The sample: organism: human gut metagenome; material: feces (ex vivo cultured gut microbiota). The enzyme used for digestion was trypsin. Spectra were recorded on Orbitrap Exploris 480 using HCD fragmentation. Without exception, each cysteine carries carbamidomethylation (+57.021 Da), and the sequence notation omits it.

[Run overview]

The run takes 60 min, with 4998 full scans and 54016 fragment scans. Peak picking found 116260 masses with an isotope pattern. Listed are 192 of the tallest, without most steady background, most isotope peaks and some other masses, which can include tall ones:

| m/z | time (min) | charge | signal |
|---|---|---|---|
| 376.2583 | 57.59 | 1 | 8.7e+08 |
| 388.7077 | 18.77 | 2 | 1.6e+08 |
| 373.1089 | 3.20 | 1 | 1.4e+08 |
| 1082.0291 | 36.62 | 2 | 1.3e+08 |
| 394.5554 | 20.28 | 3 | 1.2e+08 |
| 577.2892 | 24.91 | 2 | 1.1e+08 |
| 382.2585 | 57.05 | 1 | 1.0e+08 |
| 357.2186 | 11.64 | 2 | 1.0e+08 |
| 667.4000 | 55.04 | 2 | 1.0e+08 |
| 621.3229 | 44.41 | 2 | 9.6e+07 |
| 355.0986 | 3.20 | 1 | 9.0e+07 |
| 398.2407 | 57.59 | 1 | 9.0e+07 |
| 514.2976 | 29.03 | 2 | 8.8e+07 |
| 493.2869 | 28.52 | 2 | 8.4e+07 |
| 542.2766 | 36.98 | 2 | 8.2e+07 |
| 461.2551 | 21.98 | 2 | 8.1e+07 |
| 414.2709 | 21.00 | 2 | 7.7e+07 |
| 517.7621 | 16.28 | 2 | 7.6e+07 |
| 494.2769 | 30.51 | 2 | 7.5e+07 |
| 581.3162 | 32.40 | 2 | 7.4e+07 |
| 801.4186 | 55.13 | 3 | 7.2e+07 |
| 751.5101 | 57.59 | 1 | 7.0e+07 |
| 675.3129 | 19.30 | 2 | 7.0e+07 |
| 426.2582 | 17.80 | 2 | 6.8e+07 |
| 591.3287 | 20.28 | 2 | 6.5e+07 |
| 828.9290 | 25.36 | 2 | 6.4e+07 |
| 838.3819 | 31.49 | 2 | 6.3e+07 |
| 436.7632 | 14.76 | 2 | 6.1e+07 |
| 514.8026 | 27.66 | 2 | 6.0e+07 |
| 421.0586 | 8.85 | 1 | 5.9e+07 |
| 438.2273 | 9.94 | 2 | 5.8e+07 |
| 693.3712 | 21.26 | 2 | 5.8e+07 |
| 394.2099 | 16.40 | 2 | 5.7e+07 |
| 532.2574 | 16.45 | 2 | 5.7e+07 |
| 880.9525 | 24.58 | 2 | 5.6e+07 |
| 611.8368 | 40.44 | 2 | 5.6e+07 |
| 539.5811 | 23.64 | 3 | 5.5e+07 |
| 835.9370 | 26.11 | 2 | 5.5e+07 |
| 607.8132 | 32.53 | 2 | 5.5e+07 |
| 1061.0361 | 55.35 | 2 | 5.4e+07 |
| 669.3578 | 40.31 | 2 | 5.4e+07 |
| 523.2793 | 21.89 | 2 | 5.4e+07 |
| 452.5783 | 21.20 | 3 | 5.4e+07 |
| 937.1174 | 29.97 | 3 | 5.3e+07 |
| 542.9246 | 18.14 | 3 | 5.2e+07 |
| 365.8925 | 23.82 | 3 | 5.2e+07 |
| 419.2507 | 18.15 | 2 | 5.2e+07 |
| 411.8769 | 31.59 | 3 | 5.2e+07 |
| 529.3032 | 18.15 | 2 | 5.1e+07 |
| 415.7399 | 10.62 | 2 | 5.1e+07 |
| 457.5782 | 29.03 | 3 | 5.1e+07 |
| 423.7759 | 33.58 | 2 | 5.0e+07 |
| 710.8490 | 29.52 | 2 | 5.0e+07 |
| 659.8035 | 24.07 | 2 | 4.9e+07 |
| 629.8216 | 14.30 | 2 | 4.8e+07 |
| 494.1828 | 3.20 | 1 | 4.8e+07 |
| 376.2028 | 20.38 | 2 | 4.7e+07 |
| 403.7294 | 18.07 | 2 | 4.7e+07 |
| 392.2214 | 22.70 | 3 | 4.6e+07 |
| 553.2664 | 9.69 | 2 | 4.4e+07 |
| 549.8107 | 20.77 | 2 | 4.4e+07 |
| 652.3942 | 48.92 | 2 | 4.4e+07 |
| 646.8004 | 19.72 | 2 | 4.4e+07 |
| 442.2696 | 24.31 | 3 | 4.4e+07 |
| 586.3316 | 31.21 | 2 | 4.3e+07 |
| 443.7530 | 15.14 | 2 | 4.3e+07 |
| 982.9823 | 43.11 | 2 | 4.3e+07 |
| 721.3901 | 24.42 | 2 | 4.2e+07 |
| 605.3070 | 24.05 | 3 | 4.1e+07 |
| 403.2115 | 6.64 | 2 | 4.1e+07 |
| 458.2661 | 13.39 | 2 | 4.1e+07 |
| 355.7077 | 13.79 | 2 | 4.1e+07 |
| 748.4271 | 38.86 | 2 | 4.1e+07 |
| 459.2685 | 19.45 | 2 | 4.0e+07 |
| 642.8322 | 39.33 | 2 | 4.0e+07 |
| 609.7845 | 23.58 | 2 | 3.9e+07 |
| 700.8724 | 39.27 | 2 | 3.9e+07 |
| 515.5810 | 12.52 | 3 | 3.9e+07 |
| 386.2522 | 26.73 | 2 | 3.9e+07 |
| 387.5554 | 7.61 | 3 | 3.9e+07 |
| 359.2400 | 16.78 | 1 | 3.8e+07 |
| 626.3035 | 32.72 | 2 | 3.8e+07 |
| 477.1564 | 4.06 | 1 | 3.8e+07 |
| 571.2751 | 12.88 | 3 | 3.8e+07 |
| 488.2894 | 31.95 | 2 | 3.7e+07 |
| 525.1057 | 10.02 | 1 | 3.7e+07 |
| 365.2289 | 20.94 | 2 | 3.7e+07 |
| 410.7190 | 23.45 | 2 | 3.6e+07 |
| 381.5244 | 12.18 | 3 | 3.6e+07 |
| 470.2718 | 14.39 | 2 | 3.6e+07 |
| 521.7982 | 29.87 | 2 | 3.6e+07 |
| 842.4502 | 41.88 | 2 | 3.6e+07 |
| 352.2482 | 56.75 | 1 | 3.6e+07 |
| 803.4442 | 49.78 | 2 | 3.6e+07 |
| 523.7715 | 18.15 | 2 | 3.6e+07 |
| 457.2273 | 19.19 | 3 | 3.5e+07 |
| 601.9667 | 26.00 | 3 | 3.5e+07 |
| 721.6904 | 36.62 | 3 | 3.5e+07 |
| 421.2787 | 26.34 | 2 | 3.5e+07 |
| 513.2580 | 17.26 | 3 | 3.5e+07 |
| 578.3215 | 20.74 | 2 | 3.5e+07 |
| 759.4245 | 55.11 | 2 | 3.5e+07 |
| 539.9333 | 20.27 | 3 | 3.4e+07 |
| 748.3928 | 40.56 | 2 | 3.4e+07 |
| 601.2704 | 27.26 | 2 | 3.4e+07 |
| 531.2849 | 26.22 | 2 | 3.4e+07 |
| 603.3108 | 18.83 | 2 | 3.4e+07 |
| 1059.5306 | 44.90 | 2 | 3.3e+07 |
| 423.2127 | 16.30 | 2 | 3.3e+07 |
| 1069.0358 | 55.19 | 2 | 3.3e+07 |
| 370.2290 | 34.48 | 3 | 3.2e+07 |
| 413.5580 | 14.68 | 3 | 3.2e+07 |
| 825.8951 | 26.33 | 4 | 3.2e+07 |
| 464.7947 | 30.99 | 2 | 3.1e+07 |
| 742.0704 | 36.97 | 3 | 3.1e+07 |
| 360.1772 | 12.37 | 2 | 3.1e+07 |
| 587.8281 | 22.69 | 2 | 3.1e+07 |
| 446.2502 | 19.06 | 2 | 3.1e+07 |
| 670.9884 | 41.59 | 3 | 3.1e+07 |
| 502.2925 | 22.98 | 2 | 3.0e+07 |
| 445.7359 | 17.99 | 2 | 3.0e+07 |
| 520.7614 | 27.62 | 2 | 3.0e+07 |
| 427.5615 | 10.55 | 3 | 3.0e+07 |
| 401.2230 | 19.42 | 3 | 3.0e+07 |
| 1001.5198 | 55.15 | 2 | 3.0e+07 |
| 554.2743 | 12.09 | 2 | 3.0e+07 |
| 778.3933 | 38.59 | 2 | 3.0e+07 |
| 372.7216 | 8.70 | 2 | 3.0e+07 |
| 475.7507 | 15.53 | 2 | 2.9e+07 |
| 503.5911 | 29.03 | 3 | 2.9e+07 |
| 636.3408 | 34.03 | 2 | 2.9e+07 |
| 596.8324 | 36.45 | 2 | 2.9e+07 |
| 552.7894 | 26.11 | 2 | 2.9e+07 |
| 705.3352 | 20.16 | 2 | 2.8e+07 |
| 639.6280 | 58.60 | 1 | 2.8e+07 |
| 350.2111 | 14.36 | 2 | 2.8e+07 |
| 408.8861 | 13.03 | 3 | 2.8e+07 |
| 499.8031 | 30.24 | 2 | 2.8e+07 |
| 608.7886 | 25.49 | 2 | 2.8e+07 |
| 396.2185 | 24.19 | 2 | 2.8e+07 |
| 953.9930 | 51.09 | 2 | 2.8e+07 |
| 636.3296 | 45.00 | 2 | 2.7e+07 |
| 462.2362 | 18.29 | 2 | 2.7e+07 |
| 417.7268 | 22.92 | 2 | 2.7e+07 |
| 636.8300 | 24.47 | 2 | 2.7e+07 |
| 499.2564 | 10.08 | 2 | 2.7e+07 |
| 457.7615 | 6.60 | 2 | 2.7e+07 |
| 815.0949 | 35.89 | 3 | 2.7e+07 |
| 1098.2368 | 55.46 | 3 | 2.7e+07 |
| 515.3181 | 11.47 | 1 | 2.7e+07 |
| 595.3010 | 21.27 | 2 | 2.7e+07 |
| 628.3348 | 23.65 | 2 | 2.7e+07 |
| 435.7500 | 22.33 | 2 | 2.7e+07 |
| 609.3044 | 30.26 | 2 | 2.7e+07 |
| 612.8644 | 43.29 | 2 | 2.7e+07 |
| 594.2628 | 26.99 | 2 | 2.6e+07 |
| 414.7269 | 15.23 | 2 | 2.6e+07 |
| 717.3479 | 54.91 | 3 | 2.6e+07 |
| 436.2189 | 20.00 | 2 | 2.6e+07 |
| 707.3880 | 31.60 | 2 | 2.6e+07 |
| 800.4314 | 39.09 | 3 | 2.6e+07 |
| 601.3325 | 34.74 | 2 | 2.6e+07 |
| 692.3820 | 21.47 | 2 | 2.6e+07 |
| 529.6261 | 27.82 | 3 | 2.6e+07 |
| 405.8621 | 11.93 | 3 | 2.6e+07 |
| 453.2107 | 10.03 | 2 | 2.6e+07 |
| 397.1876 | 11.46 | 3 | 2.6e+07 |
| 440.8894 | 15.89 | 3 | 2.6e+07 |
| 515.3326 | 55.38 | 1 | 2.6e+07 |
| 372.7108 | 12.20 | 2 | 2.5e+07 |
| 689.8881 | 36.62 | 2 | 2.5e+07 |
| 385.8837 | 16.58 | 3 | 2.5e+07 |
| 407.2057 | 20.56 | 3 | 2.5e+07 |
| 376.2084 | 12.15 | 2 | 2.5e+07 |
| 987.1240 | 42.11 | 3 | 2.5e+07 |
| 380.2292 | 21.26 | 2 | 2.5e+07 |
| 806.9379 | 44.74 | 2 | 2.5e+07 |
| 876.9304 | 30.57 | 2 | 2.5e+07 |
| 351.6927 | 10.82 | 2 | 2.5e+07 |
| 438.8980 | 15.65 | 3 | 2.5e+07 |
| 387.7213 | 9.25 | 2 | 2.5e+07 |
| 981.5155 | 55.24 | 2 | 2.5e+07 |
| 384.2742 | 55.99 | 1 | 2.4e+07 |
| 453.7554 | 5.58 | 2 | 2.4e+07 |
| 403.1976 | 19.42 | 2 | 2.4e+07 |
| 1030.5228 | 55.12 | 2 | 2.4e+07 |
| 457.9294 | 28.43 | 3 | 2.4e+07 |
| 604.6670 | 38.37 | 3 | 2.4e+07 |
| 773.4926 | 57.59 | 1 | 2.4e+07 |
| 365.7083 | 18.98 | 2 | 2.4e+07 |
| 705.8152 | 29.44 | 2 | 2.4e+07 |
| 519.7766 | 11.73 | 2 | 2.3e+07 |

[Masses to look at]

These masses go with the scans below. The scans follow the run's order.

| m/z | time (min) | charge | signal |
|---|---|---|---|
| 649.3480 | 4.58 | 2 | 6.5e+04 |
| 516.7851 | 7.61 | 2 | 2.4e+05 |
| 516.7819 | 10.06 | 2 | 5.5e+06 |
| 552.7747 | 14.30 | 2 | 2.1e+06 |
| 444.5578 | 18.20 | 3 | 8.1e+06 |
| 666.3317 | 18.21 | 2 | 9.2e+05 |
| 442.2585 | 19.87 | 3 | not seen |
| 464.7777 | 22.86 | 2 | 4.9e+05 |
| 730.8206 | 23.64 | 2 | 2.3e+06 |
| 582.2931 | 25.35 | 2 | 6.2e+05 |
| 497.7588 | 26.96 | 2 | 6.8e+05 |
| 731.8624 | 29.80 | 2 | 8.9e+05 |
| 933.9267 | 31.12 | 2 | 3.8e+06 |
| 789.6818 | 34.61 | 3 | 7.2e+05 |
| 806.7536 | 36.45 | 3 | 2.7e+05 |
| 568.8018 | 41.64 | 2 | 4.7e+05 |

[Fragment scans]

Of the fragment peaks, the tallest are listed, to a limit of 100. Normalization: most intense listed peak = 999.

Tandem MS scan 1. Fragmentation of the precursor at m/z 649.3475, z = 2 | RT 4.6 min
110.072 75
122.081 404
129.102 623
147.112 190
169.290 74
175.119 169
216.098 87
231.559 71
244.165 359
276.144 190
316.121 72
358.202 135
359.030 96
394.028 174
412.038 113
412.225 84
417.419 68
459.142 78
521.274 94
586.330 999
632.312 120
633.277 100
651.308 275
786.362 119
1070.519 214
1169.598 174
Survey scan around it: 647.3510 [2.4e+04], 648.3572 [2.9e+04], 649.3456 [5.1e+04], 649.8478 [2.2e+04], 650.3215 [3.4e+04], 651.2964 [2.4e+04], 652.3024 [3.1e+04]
Ions assigned: nothing assigned
First choice: no reliable match

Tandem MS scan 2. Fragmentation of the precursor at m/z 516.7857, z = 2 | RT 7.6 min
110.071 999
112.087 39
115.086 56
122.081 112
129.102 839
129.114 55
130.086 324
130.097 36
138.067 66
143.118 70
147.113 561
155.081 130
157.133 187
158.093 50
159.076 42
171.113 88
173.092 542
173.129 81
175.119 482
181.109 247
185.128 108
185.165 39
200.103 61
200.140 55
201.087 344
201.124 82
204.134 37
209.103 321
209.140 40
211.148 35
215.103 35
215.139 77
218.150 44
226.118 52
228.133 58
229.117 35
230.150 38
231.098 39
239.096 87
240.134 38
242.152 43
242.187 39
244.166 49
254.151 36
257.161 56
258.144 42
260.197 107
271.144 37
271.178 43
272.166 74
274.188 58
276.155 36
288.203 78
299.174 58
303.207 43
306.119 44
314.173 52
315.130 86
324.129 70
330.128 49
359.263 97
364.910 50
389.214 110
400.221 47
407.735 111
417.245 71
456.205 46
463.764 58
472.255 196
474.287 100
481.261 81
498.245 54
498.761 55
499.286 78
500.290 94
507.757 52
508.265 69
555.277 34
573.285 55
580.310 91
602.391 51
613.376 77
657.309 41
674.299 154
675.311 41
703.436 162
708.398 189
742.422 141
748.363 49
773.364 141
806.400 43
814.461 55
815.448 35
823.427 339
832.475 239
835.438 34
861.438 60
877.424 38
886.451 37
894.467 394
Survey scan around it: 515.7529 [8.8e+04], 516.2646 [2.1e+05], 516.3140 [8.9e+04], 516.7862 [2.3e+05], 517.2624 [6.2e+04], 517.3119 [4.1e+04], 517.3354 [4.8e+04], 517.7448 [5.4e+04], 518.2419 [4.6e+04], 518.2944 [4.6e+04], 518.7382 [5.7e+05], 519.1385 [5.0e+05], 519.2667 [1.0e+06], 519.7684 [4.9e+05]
Ions assigned:
y1+ +K	147.113
y2+ +L	260.197
y3+ +V	359.263
y4+ +D	474.287
y5+ +K	602.391
y6+ +T	703.436
y7+ +E	832.475
y8++ +E	481.261
b2+ +AE	201.087
b3+ +E	330.128
b6+ +TKD	674.299
b7+ +V	773.364
b8+ +L	886.451
y1-H2O+	129.102
y1-NH3+	130.086
y2-H2O+	242.187
y7-H2O+	814.461
y7-NH3+	815.448
y7-H2O++	407.735
y8-H2O++	472.255
a2+	173.092
prec-NH3++	508.265
First choice: AEETKDVLK
Conf.: probable, 90%

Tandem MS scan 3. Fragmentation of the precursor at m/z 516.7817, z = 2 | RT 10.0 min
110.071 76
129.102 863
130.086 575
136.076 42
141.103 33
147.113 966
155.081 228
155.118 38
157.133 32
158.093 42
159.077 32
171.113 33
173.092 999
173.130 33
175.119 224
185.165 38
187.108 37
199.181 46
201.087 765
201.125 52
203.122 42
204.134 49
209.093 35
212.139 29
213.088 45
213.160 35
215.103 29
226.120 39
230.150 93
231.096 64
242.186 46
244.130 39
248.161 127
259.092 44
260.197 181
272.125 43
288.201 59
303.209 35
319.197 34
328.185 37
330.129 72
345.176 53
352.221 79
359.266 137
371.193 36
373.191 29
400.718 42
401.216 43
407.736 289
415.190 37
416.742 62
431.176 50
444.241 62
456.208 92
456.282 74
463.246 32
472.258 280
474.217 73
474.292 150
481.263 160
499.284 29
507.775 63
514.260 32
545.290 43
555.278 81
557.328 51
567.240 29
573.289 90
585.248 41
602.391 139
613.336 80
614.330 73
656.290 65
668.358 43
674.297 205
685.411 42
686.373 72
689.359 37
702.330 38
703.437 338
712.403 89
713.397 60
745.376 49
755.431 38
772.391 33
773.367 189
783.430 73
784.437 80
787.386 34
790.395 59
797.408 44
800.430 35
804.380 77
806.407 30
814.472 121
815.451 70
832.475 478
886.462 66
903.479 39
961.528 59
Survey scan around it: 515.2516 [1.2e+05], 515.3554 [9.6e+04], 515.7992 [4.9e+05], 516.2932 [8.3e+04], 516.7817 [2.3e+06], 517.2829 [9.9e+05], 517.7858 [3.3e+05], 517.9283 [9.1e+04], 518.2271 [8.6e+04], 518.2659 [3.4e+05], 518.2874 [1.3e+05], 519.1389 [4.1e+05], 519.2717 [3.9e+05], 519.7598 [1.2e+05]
The same precursor as scan 2, but 2 min later. Shared peaks include that scan's y1+, y2+, y3+, y4+, y5+, y6+, y7+ and y8++.
Ions assigned:
y1+ +K	147.113
y2+ +L	260.197
y3+ +V	359.266
y4+ +D	474.292
y5+ +K	602.391
y6+ +T	703.437
y6++	352.221
y7+ +E	832.475
y7++	416.742
y8+ +E	961.528
y8++	481.263
b2+ +AE	201.087
b3+ +E	330.129
b4+ +T	431.176
b6+ +KD	674.297
b7+ +V	773.367
y1-H2O+	129.102
y1-NH3+	130.086
y2-H2O+	242.186
y4-H2O+	456.282
y7-H2O+	814.472
y7-NH3+	815.451
y7-H2O++	407.736
y8-H2O++	472.258
b6-H2O+	656.290
a2+	173.092
a7+	745.376
prec-H2O++	507.775
internal-VL-CO	185.165
internal-DV-CO	187.108
internal-TK-H2O	212.139
internal-ET-H2O	213.088
internal-VL	213.160
internal-DV	215.103
internal-TK	230.150
internal-ET	231.096
internal-KD	244.130
internal-EE	259.092
internal-DVL	328.185
internal-TKD	345.176
internal-ETKD	474.217
First choice: AEETKDVLK
Conf.: secure, 99%

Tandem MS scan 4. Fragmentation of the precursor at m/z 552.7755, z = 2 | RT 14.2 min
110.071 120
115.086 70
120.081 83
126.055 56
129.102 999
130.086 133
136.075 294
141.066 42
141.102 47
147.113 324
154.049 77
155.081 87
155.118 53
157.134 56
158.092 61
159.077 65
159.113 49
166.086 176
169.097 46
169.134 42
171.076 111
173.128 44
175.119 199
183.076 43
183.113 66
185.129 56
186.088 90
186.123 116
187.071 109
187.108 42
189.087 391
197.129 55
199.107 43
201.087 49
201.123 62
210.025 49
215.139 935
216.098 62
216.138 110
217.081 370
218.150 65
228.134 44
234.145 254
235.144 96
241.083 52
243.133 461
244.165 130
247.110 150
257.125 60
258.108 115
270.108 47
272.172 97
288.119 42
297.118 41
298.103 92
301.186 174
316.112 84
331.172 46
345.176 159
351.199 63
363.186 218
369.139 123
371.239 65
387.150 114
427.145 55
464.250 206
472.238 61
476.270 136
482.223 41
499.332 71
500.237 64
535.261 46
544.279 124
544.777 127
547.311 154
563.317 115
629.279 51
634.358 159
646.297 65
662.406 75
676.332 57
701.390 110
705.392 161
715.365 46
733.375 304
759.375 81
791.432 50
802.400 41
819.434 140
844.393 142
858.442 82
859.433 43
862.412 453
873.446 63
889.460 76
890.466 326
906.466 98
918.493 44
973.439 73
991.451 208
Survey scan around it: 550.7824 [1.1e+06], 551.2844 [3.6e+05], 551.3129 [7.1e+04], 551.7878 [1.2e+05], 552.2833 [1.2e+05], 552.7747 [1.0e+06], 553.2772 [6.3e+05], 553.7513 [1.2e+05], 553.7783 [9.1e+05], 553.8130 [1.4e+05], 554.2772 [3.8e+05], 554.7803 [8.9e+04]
Ions assigned:
y1+ +K	147.113
y2+ +S	234.145
y3+ +E	363.186
y4+ +I	476.270
y5+ +A	547.311
y7+ +GE	733.375
y8+ +E	862.412
y9+ +E	991.451
b2+ +LE	243.133
b6+	629.279
y1-H2O+	129.102
y1-NH3+	130.086
y2-H2O+	216.138
y3-H2O+	345.176
y7-H2O+	715.365
y8-H2O+	844.393
y9-H2O+	973.439
a2+	215.139
internal-GEA	258.108
internal-EEG-H2O	298.103
internal-EEG	316.112
internal-EGEA	387.150
First choice: LEEGEAIESK
Conf.: secure, 99%

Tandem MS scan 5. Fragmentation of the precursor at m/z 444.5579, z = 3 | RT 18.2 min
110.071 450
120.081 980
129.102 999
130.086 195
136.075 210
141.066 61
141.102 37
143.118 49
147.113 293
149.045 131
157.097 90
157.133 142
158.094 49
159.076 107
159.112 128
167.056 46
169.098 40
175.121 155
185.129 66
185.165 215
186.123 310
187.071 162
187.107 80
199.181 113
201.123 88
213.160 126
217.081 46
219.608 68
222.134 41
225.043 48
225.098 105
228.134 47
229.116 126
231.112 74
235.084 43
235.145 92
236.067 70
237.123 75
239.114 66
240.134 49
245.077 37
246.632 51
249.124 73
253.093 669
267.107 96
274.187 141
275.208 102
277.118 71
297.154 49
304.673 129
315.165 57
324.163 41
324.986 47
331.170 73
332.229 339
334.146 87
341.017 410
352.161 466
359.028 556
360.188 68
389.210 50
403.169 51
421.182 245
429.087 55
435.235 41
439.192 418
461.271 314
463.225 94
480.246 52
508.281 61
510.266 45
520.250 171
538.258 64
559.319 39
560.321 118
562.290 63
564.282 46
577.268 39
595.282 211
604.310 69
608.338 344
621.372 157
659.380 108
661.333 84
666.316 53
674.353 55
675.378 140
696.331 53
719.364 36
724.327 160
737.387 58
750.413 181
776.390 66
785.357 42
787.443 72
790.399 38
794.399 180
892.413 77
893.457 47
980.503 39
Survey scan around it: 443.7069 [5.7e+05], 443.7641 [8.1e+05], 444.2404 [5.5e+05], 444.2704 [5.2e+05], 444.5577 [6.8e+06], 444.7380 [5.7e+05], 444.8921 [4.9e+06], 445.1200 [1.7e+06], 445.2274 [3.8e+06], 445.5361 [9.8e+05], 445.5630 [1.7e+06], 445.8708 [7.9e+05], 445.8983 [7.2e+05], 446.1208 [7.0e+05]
Ions assigned:
y1+ +K	147.113
y2+ +K	275.208
y3+ +G	332.229
y4+ +E	461.271
y5+ +F	608.338
y5++	304.673
y6+ +E	737.387
y7+ +G	794.399
y9+ +SV	980.503
b2+ +DH	253.093
b3+ +V	352.161
b4+ +S	439.192
b5+ +V	538.258
b6+ +G	595.282
b7+ +E	724.327
y1-H2O+	129.102
y1-NH3+	130.086
y4-H2O++	222.134
y6-H2O+	719.364
y6-H2O++	360.188
y7-H2O+	776.390
b2-H2O+	235.084
b4-H2O+	421.182
b5-H2O+	520.250
b6-H2O+	577.268
a2+	225.098
a3+	324.163
a5+	510.266
a7+	696.331
internal-VG	157.097
internal-GE-CO	159.076
internal-VS-CO	159.112
internal-VS-H2O	169.098
internal-GK	186.123
internal-GE	187.071
internal-VS	187.107
internal-EF-CO	249.124
internal-EF	277.118
internal-EGK-H2O	297.154
internal-EGK	315.165
imm H	110.071
imm F	120.081
First choice: DHVSVGEFEGKK
Conf.: secure, 99%

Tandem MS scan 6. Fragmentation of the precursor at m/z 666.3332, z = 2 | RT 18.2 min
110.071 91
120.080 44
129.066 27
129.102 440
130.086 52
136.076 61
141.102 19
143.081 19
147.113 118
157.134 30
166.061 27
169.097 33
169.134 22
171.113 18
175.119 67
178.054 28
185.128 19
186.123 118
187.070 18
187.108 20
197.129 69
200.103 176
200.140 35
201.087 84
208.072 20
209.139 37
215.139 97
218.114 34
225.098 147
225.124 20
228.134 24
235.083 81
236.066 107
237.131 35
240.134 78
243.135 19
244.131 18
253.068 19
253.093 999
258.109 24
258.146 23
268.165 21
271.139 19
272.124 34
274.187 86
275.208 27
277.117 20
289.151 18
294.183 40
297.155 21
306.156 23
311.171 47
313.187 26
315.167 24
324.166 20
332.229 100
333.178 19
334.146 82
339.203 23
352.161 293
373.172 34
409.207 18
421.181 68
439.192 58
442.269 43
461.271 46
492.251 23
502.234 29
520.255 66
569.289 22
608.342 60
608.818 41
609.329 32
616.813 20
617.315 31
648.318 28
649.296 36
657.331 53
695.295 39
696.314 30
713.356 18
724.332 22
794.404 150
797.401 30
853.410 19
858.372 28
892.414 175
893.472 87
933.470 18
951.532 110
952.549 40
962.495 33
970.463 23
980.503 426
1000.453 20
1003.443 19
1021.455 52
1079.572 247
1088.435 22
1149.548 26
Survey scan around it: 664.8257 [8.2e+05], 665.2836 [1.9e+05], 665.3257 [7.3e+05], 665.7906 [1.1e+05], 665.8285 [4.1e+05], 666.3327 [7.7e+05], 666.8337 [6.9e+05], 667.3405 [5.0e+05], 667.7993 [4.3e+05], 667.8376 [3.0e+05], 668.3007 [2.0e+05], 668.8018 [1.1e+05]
Same neutral mass as scan 5, in a different charge state and at about the same time. Shared peaks include scan 5's b7+, y1+, y2+, y3+, y4+, y5+, y7+ and y9+.
Ions assigned:
y1+ +K	147.113
y2+ +K	275.208
y3+ +G	332.229
y4+ +E	461.271
y5+ +F	608.342
y7+ +GE	794.404
y8+ +V	893.472
y9+ +S	980.503
y10+ +V	1079.572
y11++ +H	608.818
b2+ +DH	253.093
b3+ +V	352.161
b4+ +S	439.192
b7+ +VGE	724.332
y1-H2O+	129.102
y1-NH3+	130.086
y9-H2O+	962.495
b2-H2O+	235.083
b4-H2O+	421.181
b5-H2O+	520.255
a2+	225.098
a3+	324.166
prec-H2O++	657.331
internal-VS-H2O	169.097
internal-GK	186.123
internal-GE	187.070
internal-VS	187.108
internal-SVG	244.131
internal-EF	277.117
internal-EGK-H2O	297.155
internal-EGK	315.167
internal-SVGE	373.172
imm H	110.071
imm F	120.080
First choice: DHVSVGEFEGKK
Conf.: secure, 99%

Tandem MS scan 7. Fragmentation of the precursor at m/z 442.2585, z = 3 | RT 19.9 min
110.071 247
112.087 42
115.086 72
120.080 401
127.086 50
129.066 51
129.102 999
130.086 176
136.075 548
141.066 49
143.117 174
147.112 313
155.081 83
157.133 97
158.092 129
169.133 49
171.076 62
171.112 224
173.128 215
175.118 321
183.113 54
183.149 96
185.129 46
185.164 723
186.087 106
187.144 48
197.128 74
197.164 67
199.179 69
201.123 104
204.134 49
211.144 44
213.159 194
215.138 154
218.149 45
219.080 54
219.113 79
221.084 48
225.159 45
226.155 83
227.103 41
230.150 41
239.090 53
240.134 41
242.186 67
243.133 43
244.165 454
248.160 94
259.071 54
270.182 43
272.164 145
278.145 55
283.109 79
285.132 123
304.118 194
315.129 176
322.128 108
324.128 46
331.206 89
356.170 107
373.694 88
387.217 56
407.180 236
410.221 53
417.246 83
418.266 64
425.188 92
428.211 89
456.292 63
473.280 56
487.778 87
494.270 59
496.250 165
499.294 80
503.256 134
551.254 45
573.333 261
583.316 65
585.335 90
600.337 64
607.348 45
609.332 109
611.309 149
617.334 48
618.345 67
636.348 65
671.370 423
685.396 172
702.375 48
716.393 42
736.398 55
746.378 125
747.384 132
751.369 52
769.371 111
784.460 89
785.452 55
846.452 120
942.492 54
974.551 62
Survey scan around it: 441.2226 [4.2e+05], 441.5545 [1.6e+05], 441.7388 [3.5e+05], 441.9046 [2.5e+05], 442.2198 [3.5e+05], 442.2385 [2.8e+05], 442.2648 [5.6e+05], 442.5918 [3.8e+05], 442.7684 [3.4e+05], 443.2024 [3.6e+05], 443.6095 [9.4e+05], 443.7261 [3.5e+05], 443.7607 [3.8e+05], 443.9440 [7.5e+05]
Ions assigned: nothing assigned
First choice: unknown

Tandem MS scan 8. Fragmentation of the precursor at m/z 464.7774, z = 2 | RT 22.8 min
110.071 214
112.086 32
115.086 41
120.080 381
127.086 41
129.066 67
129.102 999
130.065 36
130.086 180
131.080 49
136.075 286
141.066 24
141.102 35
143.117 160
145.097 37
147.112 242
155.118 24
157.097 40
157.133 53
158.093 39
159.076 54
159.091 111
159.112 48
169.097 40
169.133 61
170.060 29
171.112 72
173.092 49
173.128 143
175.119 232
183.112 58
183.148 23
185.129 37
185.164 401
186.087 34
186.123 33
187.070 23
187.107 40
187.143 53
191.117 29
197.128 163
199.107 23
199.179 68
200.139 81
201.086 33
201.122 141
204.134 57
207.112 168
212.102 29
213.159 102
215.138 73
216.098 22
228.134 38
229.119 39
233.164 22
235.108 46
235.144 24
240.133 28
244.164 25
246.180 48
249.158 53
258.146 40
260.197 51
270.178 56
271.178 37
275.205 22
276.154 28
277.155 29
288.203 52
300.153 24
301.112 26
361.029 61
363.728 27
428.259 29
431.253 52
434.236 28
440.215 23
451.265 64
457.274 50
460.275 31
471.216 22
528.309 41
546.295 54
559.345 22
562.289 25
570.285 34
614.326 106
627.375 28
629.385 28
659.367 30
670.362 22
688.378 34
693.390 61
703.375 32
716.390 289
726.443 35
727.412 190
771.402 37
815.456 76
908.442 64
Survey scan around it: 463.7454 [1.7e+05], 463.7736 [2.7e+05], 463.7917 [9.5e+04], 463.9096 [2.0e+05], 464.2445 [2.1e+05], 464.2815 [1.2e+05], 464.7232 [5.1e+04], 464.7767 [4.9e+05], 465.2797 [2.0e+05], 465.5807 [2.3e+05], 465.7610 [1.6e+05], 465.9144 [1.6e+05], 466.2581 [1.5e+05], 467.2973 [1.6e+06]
Ions assigned:
y1+ +K	147.112
y2+ +V	246.180
y4+ +GQ	431.253
y5+ +D	546.295
y6+ +L	659.367
y7+ +G	716.390
y8+ +V	815.456
b2+ +LV	213.159
b3+ +G	270.178
y1-H2O+	129.102
y1-NH3+	130.086
a2+	185.164
First choice: LVGLDGQVK
Conf.: secure, 99%

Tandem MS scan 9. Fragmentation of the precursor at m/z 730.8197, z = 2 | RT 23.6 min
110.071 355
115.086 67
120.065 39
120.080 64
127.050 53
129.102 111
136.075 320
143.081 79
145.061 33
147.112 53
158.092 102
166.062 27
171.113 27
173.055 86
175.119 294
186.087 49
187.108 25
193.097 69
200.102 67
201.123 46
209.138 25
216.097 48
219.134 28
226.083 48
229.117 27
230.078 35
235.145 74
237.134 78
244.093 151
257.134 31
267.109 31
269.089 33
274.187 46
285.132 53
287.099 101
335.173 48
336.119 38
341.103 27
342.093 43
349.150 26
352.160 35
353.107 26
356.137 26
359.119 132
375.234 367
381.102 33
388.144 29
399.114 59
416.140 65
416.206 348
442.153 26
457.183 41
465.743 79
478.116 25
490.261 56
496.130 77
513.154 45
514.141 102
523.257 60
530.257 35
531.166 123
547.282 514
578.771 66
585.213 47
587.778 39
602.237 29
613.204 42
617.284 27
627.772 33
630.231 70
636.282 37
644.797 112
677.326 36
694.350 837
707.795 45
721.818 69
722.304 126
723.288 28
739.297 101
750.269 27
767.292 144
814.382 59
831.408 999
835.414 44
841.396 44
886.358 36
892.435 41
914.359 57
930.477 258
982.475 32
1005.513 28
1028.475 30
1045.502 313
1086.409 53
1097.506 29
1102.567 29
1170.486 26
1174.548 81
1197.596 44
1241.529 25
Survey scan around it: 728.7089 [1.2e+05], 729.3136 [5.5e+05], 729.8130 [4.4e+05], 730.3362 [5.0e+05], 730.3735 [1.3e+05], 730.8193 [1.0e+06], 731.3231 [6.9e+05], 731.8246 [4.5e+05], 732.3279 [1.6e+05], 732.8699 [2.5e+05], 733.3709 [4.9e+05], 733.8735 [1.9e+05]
Ions assigned:
y1+ +R	175.119
y2+ +V	274.187
y3+ +T	375.234
y4+ +D	490.261
y5+ +G	547.282
y6+ +F	694.350
y7+ +H	831.408
y7++	416.206
y8+ +V	930.477
y8++	465.743
y9+ +D	1045.502
y9++	523.257
y10+ +E	1174.548
y10++	587.778
y11++ +N	644.797
b2+ +GD	173.055
b3+ +N	287.099
b4+ +E	416.140
b5+ +D	531.166
b6+ +V	630.231
b7+ +H	767.292
b8+ +F	914.359
b10+ +GD	1086.409
y1-NH3+	158.092
y5-NH3+	530.257
y6-NH3+	677.326
y7-NH3+	814.382
y9-NH3+	1028.475
y10-H2O++	578.771
y11-NH3++	636.282
b3-H2O+	269.089
b4-NH3+	399.114
b5-H2O+	513.154
b5-NH3+	514.141
b6-NH3+	613.204
b7-NH3+	750.269
a2+	145.061
a4+	388.144
a6+	602.237
a7+	739.297
prec-H2O++	721.818
prec-NH3++	722.304
internal-TV	201.123
internal-VH-CO	209.138
internal-NE-CO	216.097
internal-NE-H2O	226.083
internal-DN	230.078
internal-VH	237.134
internal-NE	244.093
internal-HF	285.132
internal-DVH	352.160
internal-DNE	359.119
internal-HFGD	457.183
imm H	110.071
imm F	120.080
First choice: GDNEDVHFGDTVR
Conf.: secure, 99%

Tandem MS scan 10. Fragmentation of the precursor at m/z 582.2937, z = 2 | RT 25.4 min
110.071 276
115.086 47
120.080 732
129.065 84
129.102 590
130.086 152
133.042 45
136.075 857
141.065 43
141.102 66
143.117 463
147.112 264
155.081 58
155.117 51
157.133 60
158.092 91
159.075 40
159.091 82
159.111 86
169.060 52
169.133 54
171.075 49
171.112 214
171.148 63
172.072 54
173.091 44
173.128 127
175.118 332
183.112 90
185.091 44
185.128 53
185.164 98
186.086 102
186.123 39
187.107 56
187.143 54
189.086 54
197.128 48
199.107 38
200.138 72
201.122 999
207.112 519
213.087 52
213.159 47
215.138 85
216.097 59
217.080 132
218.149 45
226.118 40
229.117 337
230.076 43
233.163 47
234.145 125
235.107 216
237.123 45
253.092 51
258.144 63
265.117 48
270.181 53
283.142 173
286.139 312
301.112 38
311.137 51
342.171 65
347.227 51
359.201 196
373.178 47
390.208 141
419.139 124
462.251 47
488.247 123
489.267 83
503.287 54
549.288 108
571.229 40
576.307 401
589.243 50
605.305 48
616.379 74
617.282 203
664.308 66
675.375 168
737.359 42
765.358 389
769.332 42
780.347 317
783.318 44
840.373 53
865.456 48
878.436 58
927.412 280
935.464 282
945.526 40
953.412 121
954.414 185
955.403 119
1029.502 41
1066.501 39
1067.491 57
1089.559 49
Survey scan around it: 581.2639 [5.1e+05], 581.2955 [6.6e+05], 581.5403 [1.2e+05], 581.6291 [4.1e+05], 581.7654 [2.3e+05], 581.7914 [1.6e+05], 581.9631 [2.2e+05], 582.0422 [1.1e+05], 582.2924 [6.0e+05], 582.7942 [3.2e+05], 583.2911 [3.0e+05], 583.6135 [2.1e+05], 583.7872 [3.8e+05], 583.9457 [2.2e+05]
Ions assigned:
y1+ +K	147.112
y2+ +S	234.145
y3+ +I	347.227
y4+ +D	462.251
y5+ +S	549.288
y6+ +D	664.308
y7+ +T	765.358
y8+ +I	878.436
y9+ +G	935.464
b2+ +DL	229.117
b3+ +G	286.139
y1-H2O+	129.102
y1-NH3+	130.086
a2+	201.122
a3+	258.144
internal-TDSD	419.139
First choice: DLGITDSDISK
Conf.: secure, 99%
Probably co-isolated: AVVMDHDANIVSVSQR (3+, m/z 580.96): b2+ 171.112, y1+ 175.118, b3+ 270.181, y3+ 390.208, y5+ 576.307, y6+ 675.375, b9+ 953.412

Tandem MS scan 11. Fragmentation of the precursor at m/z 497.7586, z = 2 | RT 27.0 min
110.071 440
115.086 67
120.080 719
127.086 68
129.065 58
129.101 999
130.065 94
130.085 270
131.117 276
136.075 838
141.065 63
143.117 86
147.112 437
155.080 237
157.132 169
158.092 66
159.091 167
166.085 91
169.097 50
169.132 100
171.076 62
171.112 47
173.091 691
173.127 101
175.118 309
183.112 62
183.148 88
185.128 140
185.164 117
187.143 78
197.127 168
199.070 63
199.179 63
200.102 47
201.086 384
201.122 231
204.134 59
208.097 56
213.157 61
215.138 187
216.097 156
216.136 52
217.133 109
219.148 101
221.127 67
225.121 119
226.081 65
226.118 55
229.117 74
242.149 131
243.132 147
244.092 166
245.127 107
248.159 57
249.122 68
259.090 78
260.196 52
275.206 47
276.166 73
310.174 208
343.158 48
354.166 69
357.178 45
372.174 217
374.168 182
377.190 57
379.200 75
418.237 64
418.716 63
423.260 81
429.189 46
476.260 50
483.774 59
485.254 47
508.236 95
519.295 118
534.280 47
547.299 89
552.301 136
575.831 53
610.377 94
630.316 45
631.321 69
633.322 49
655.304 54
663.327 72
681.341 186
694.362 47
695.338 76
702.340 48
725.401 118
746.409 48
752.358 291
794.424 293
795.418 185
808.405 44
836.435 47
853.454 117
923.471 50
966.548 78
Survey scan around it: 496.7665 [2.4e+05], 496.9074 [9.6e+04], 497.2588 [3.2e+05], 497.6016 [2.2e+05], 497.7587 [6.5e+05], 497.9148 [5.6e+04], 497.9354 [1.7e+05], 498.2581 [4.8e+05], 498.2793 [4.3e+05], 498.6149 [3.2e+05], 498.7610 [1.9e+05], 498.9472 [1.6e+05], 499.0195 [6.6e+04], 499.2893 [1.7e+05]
Ions assigned:
y1+ +K	147.112
y2+ +Y	310.174
y3+ +L	423.260
y4+ +E	552.301
y5+ +E	681.341
y6+ +L	794.424
y7+ +E	923.471
b2+ +AE	201.086
y1-H2O+	129.101
y1-NH3+	130.085
y5-H2O+	663.327
a2+	173.091
internal-ELE-H2O	354.166
internal-ELE	372.174
internal-LEEL	485.254
imm Y	136.075
First choice: AELEELYK
Conf.: secure, 99%

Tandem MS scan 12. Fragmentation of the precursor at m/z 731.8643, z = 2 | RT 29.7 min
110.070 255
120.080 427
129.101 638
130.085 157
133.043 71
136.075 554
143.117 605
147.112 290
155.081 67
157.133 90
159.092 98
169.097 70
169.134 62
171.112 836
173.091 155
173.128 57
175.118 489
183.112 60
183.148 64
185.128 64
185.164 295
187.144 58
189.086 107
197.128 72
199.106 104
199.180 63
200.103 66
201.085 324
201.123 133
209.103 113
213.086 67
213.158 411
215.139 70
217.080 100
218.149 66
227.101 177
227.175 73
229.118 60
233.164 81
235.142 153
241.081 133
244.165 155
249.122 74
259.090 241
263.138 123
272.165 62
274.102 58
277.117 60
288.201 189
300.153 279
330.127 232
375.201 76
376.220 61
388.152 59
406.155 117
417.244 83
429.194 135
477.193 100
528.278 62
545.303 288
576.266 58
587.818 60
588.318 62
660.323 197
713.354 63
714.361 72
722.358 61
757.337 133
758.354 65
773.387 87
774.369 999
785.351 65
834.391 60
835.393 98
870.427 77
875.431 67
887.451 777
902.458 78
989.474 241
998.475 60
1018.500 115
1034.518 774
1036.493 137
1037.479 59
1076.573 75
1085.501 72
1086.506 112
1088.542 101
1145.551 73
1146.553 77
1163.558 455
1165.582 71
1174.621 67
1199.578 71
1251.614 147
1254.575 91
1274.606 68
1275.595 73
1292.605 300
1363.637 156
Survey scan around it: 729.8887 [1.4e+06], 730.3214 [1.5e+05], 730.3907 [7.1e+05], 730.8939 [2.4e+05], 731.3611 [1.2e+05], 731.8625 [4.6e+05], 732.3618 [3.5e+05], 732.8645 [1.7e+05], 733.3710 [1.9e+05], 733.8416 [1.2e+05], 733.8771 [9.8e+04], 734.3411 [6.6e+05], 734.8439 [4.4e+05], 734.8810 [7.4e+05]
Ions assigned:
y1+ +R	175.118
y2+ +I	288.201
y3+ +E	417.244
y4+ +Q	545.303
y5+ +D	660.323
y6+ +N	774.369
y7+ +I	887.451
y8+ +F	1034.518
y9+ +E	1163.558
y10+ +E	1292.605
y11+ +A	1363.637
b2+ +VA	171.112
b3+ +E	300.153
b4+ +E	429.194
b5+ +F	576.266
y4-NH3+	528.278
y6-NH3+	757.337
y7-NH3+	870.427
y9-H2O+	1145.551
a2+	143.117
internal-AE-CO	173.091
internal-AE	201.085
internal-EE-H2O	241.081
internal-EF-CO	249.122
internal-EE	259.090
internal-EF	277.117
internal-AEE	330.127
internal-FIN	375.201
internal-EEF	406.155
internal-AEEF	477.193
imm F	120.080
y9-H2O+ M+1	1146.553
First choice: VAEEFINDQEIR
Conf.: secure, 99%

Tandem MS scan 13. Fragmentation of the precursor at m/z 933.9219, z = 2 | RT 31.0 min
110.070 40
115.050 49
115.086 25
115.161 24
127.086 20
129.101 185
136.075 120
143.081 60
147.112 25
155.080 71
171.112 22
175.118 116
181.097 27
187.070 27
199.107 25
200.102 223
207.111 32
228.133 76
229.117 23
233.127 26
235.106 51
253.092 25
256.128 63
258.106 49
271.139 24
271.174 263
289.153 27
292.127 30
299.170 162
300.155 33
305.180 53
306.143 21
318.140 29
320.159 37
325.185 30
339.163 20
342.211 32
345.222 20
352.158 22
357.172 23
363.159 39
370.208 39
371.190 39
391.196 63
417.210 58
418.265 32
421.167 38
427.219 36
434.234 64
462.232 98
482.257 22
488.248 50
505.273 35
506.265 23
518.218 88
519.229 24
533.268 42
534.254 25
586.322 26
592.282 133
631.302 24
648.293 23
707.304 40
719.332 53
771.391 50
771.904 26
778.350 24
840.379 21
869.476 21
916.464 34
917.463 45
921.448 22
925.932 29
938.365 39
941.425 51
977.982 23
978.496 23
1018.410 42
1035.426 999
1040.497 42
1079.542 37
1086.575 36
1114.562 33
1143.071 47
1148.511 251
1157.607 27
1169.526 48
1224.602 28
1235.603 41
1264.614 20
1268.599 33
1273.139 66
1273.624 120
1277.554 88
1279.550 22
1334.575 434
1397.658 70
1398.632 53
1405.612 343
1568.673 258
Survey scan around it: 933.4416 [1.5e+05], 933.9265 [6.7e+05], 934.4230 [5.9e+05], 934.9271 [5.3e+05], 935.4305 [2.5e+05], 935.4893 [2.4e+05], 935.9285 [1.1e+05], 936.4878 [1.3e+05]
Ions assigned:
y1+ +R	175.118
y3+ +GI	345.222
y5+ +CS	592.282
y6+ +D	707.304
y7+ +A	778.350
y9+ +PC	1035.426
y9++	518.218
y10+ +L	1148.511
y11+ +E	1277.554
y12+ +G	1334.575
y13+ +A	1405.612
y14+ +Y	1568.673
b2+ +AA	143.081
b3+ +G	200.102
b4+ +V	299.170
b5+ +Y	462.232
b6+ +A	533.268
b8+ +GE	719.332
y2-NH3+	271.174
y9-NH3+	1018.410
a2+	115.086
a5+	434.234
a6+	505.273
internal-GI	171.112
internal-GE	187.070
internal-YA-CO	207.111
internal-AGV	228.133
internal-YA	235.106
internal-AGE	258.106
internal-YAG	292.127
internal-GEL	300.155
internal-GVY	320.159
internal-AGEL	371.190
internal-AGVY	391.196
internal-YAGE	421.167
imm Y	136.075
First choice: AAGVYAGELPCADCSGIR
Conf.: secure, 99%

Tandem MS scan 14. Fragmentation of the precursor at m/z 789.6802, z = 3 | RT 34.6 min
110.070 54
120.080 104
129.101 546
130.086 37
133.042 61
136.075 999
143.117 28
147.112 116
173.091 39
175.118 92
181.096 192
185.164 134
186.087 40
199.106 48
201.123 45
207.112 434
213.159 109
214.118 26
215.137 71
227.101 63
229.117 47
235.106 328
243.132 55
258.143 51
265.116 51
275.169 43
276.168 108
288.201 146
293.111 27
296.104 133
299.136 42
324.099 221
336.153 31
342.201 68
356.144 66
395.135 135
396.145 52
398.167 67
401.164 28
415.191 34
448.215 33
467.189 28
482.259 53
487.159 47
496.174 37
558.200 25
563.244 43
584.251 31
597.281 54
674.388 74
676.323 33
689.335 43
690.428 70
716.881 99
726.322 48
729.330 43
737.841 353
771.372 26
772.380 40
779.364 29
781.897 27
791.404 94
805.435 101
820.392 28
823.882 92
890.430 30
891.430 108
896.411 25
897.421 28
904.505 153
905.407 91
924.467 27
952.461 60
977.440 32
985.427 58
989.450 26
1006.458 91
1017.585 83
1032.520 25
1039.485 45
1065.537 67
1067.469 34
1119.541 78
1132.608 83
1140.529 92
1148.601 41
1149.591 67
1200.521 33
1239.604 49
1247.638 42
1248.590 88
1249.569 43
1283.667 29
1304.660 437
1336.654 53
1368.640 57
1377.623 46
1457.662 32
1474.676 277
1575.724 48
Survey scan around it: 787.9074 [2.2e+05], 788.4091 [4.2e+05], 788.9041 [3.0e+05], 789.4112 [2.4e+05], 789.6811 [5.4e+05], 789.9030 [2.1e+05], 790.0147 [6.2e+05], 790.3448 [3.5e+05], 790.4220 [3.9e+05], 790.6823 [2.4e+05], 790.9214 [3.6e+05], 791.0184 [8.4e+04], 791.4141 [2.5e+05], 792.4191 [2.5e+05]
Ions assigned:
y1+ +K	147.112
y2+ +Q	275.169
y6+	820.392
y7+ +A	891.430
y8+ +D	1006.458
y9+ +L	1119.541
y10+ +E	1248.590
y11+ +E	1377.623
y12+ +P	1474.676
y12++	737.841
y13+ +T	1575.724
y14++ +A	823.882
y15++ +Y	905.407
y16++ +C	985.427
b2+ +AY	235.106
b3+ +Y	398.167
b4+ +C	558.200
y1-H2O+	129.101
y1-NH3+	130.086
y2-NH3+	258.143
y12-NH3+	1457.662
y12-NH3++	729.330
y13-H2O++	779.364
y15-H2O++	896.411
a2+	207.112
internal-YAT	336.153
internal-PEE	356.144
internal-CYA	395.135
internal-REE	415.191
internal-YYC	487.159
internal-PEELD	584.251
imm C(cam)	133.042
imm Y	136.075
First choice: AYYCYATPEELDAMREEQK
Conf.: secure, 99%

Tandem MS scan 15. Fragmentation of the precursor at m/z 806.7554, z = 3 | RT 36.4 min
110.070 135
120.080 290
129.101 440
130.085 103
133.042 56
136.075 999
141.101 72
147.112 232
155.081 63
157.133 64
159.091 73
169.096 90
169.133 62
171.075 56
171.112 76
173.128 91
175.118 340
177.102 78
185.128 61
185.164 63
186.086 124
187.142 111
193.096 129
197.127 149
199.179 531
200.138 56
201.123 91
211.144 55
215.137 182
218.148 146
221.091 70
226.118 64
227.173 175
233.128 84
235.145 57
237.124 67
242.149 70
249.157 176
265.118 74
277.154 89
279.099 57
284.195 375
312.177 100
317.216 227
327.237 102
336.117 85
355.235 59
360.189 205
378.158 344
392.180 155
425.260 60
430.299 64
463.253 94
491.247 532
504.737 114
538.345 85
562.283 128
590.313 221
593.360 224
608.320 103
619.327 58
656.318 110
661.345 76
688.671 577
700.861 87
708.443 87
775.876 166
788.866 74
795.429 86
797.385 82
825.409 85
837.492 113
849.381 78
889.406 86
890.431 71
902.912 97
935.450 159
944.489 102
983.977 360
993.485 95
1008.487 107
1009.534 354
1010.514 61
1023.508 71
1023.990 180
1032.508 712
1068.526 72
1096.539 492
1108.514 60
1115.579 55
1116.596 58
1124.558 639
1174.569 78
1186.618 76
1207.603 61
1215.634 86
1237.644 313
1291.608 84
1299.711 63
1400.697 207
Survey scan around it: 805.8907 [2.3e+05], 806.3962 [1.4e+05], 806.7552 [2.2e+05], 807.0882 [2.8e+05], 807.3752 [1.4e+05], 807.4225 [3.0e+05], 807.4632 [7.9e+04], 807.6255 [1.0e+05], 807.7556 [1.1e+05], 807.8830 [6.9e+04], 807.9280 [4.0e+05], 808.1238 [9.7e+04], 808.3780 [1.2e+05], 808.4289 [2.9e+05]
Ions assigned:
y1+ +R	175.118
y11+	1215.634
y11++	608.320
y14++ +GYD	775.876
y15++ +V	825.409
y17++ +GY	935.450
y18++ +P	983.977
y19++ +P	1032.508
y21++ +GA	1096.539
b2+ +LI	227.173
b3+ +G	284.195
b4+ +A	355.235
y19-H2O++	1023.508
y19-NH3++	1023.990
a2+	199.179
a4+	327.237
internal-GAP	226.118
internal-IGA	242.149
internal-GYD	336.117
imm Y	136.075
First choice: LIGAPPGYVGYDEGGQLTEAVRR
Conf.: probable, 90%

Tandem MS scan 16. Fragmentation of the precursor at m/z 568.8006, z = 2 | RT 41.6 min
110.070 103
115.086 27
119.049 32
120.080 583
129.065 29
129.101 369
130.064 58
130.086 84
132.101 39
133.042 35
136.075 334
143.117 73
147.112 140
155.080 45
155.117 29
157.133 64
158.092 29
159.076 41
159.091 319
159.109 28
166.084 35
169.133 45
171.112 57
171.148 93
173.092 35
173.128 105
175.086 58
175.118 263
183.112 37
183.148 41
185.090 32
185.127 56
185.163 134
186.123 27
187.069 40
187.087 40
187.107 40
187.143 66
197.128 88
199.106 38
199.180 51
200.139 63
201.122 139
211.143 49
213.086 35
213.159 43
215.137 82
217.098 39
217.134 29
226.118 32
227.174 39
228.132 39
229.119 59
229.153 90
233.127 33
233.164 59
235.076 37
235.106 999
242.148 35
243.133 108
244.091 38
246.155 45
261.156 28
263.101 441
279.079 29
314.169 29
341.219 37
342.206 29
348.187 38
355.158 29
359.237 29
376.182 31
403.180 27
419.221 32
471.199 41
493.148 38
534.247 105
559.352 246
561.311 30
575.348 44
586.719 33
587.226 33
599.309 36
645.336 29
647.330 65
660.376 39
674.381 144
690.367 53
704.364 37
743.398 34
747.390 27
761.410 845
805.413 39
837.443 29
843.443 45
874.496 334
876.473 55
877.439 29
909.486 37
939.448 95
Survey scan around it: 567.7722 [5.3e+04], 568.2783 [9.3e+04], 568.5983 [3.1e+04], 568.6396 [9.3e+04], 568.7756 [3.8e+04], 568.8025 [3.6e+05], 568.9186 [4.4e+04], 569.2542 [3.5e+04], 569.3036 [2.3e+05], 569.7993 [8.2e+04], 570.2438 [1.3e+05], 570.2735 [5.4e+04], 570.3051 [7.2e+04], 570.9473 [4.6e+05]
Ions assigned:
y1+ +R	175.118
y2+ +A	246.155
y3+ +L	359.237
y5+ +SI	559.352
y6+ +D	674.381
y7+ +S	761.410
y8+ +I	874.496
b2+ +DF	263.101
b3+ +I	376.182
y1-NH3+	158.092
y7-H2O+	743.398
a2+	235.106
a3+	348.187
internal-LA-CO	157.133
internal-IS-CO	173.128
internal-IS-H2O	183.112
internal-LA	185.127
internal-IL-CO	199.180
internal-IS	201.122
internal-IL	227.174
internal-FI-CO	233.164
internal-FI	261.156
internal-ISDS	403.180
imm F	120.080
First choice: DFISDSILAR
Conf.: secure, 99%

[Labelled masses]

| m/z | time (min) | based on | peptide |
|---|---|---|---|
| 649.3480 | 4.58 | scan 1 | unknown |
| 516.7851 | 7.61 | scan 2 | AEETKDVLK |
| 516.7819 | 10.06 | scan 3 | AEETKDVLK |
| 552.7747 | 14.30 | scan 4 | LEEGEAIESK |
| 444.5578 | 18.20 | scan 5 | DHVSVGEFEGKK |
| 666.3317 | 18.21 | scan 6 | DHVSVGEFEGKK |
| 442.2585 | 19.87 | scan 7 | unknown |
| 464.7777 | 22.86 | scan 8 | LVGLDGQVK |
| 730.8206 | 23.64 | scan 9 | GDNEDVHFGDTVR |
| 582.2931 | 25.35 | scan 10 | DLGITDSDISK |
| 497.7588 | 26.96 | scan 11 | AELEELYK |
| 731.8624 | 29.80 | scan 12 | VAEEFINDQEIR |
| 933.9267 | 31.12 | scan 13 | AAGVYAGELPCADCSGIR |
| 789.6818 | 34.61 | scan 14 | AYYCYATPEELDAMREEQK |
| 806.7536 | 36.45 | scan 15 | LIGAPPGYVGYDEGGQLTEAVRR |
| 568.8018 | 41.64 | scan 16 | DFISDSILAR |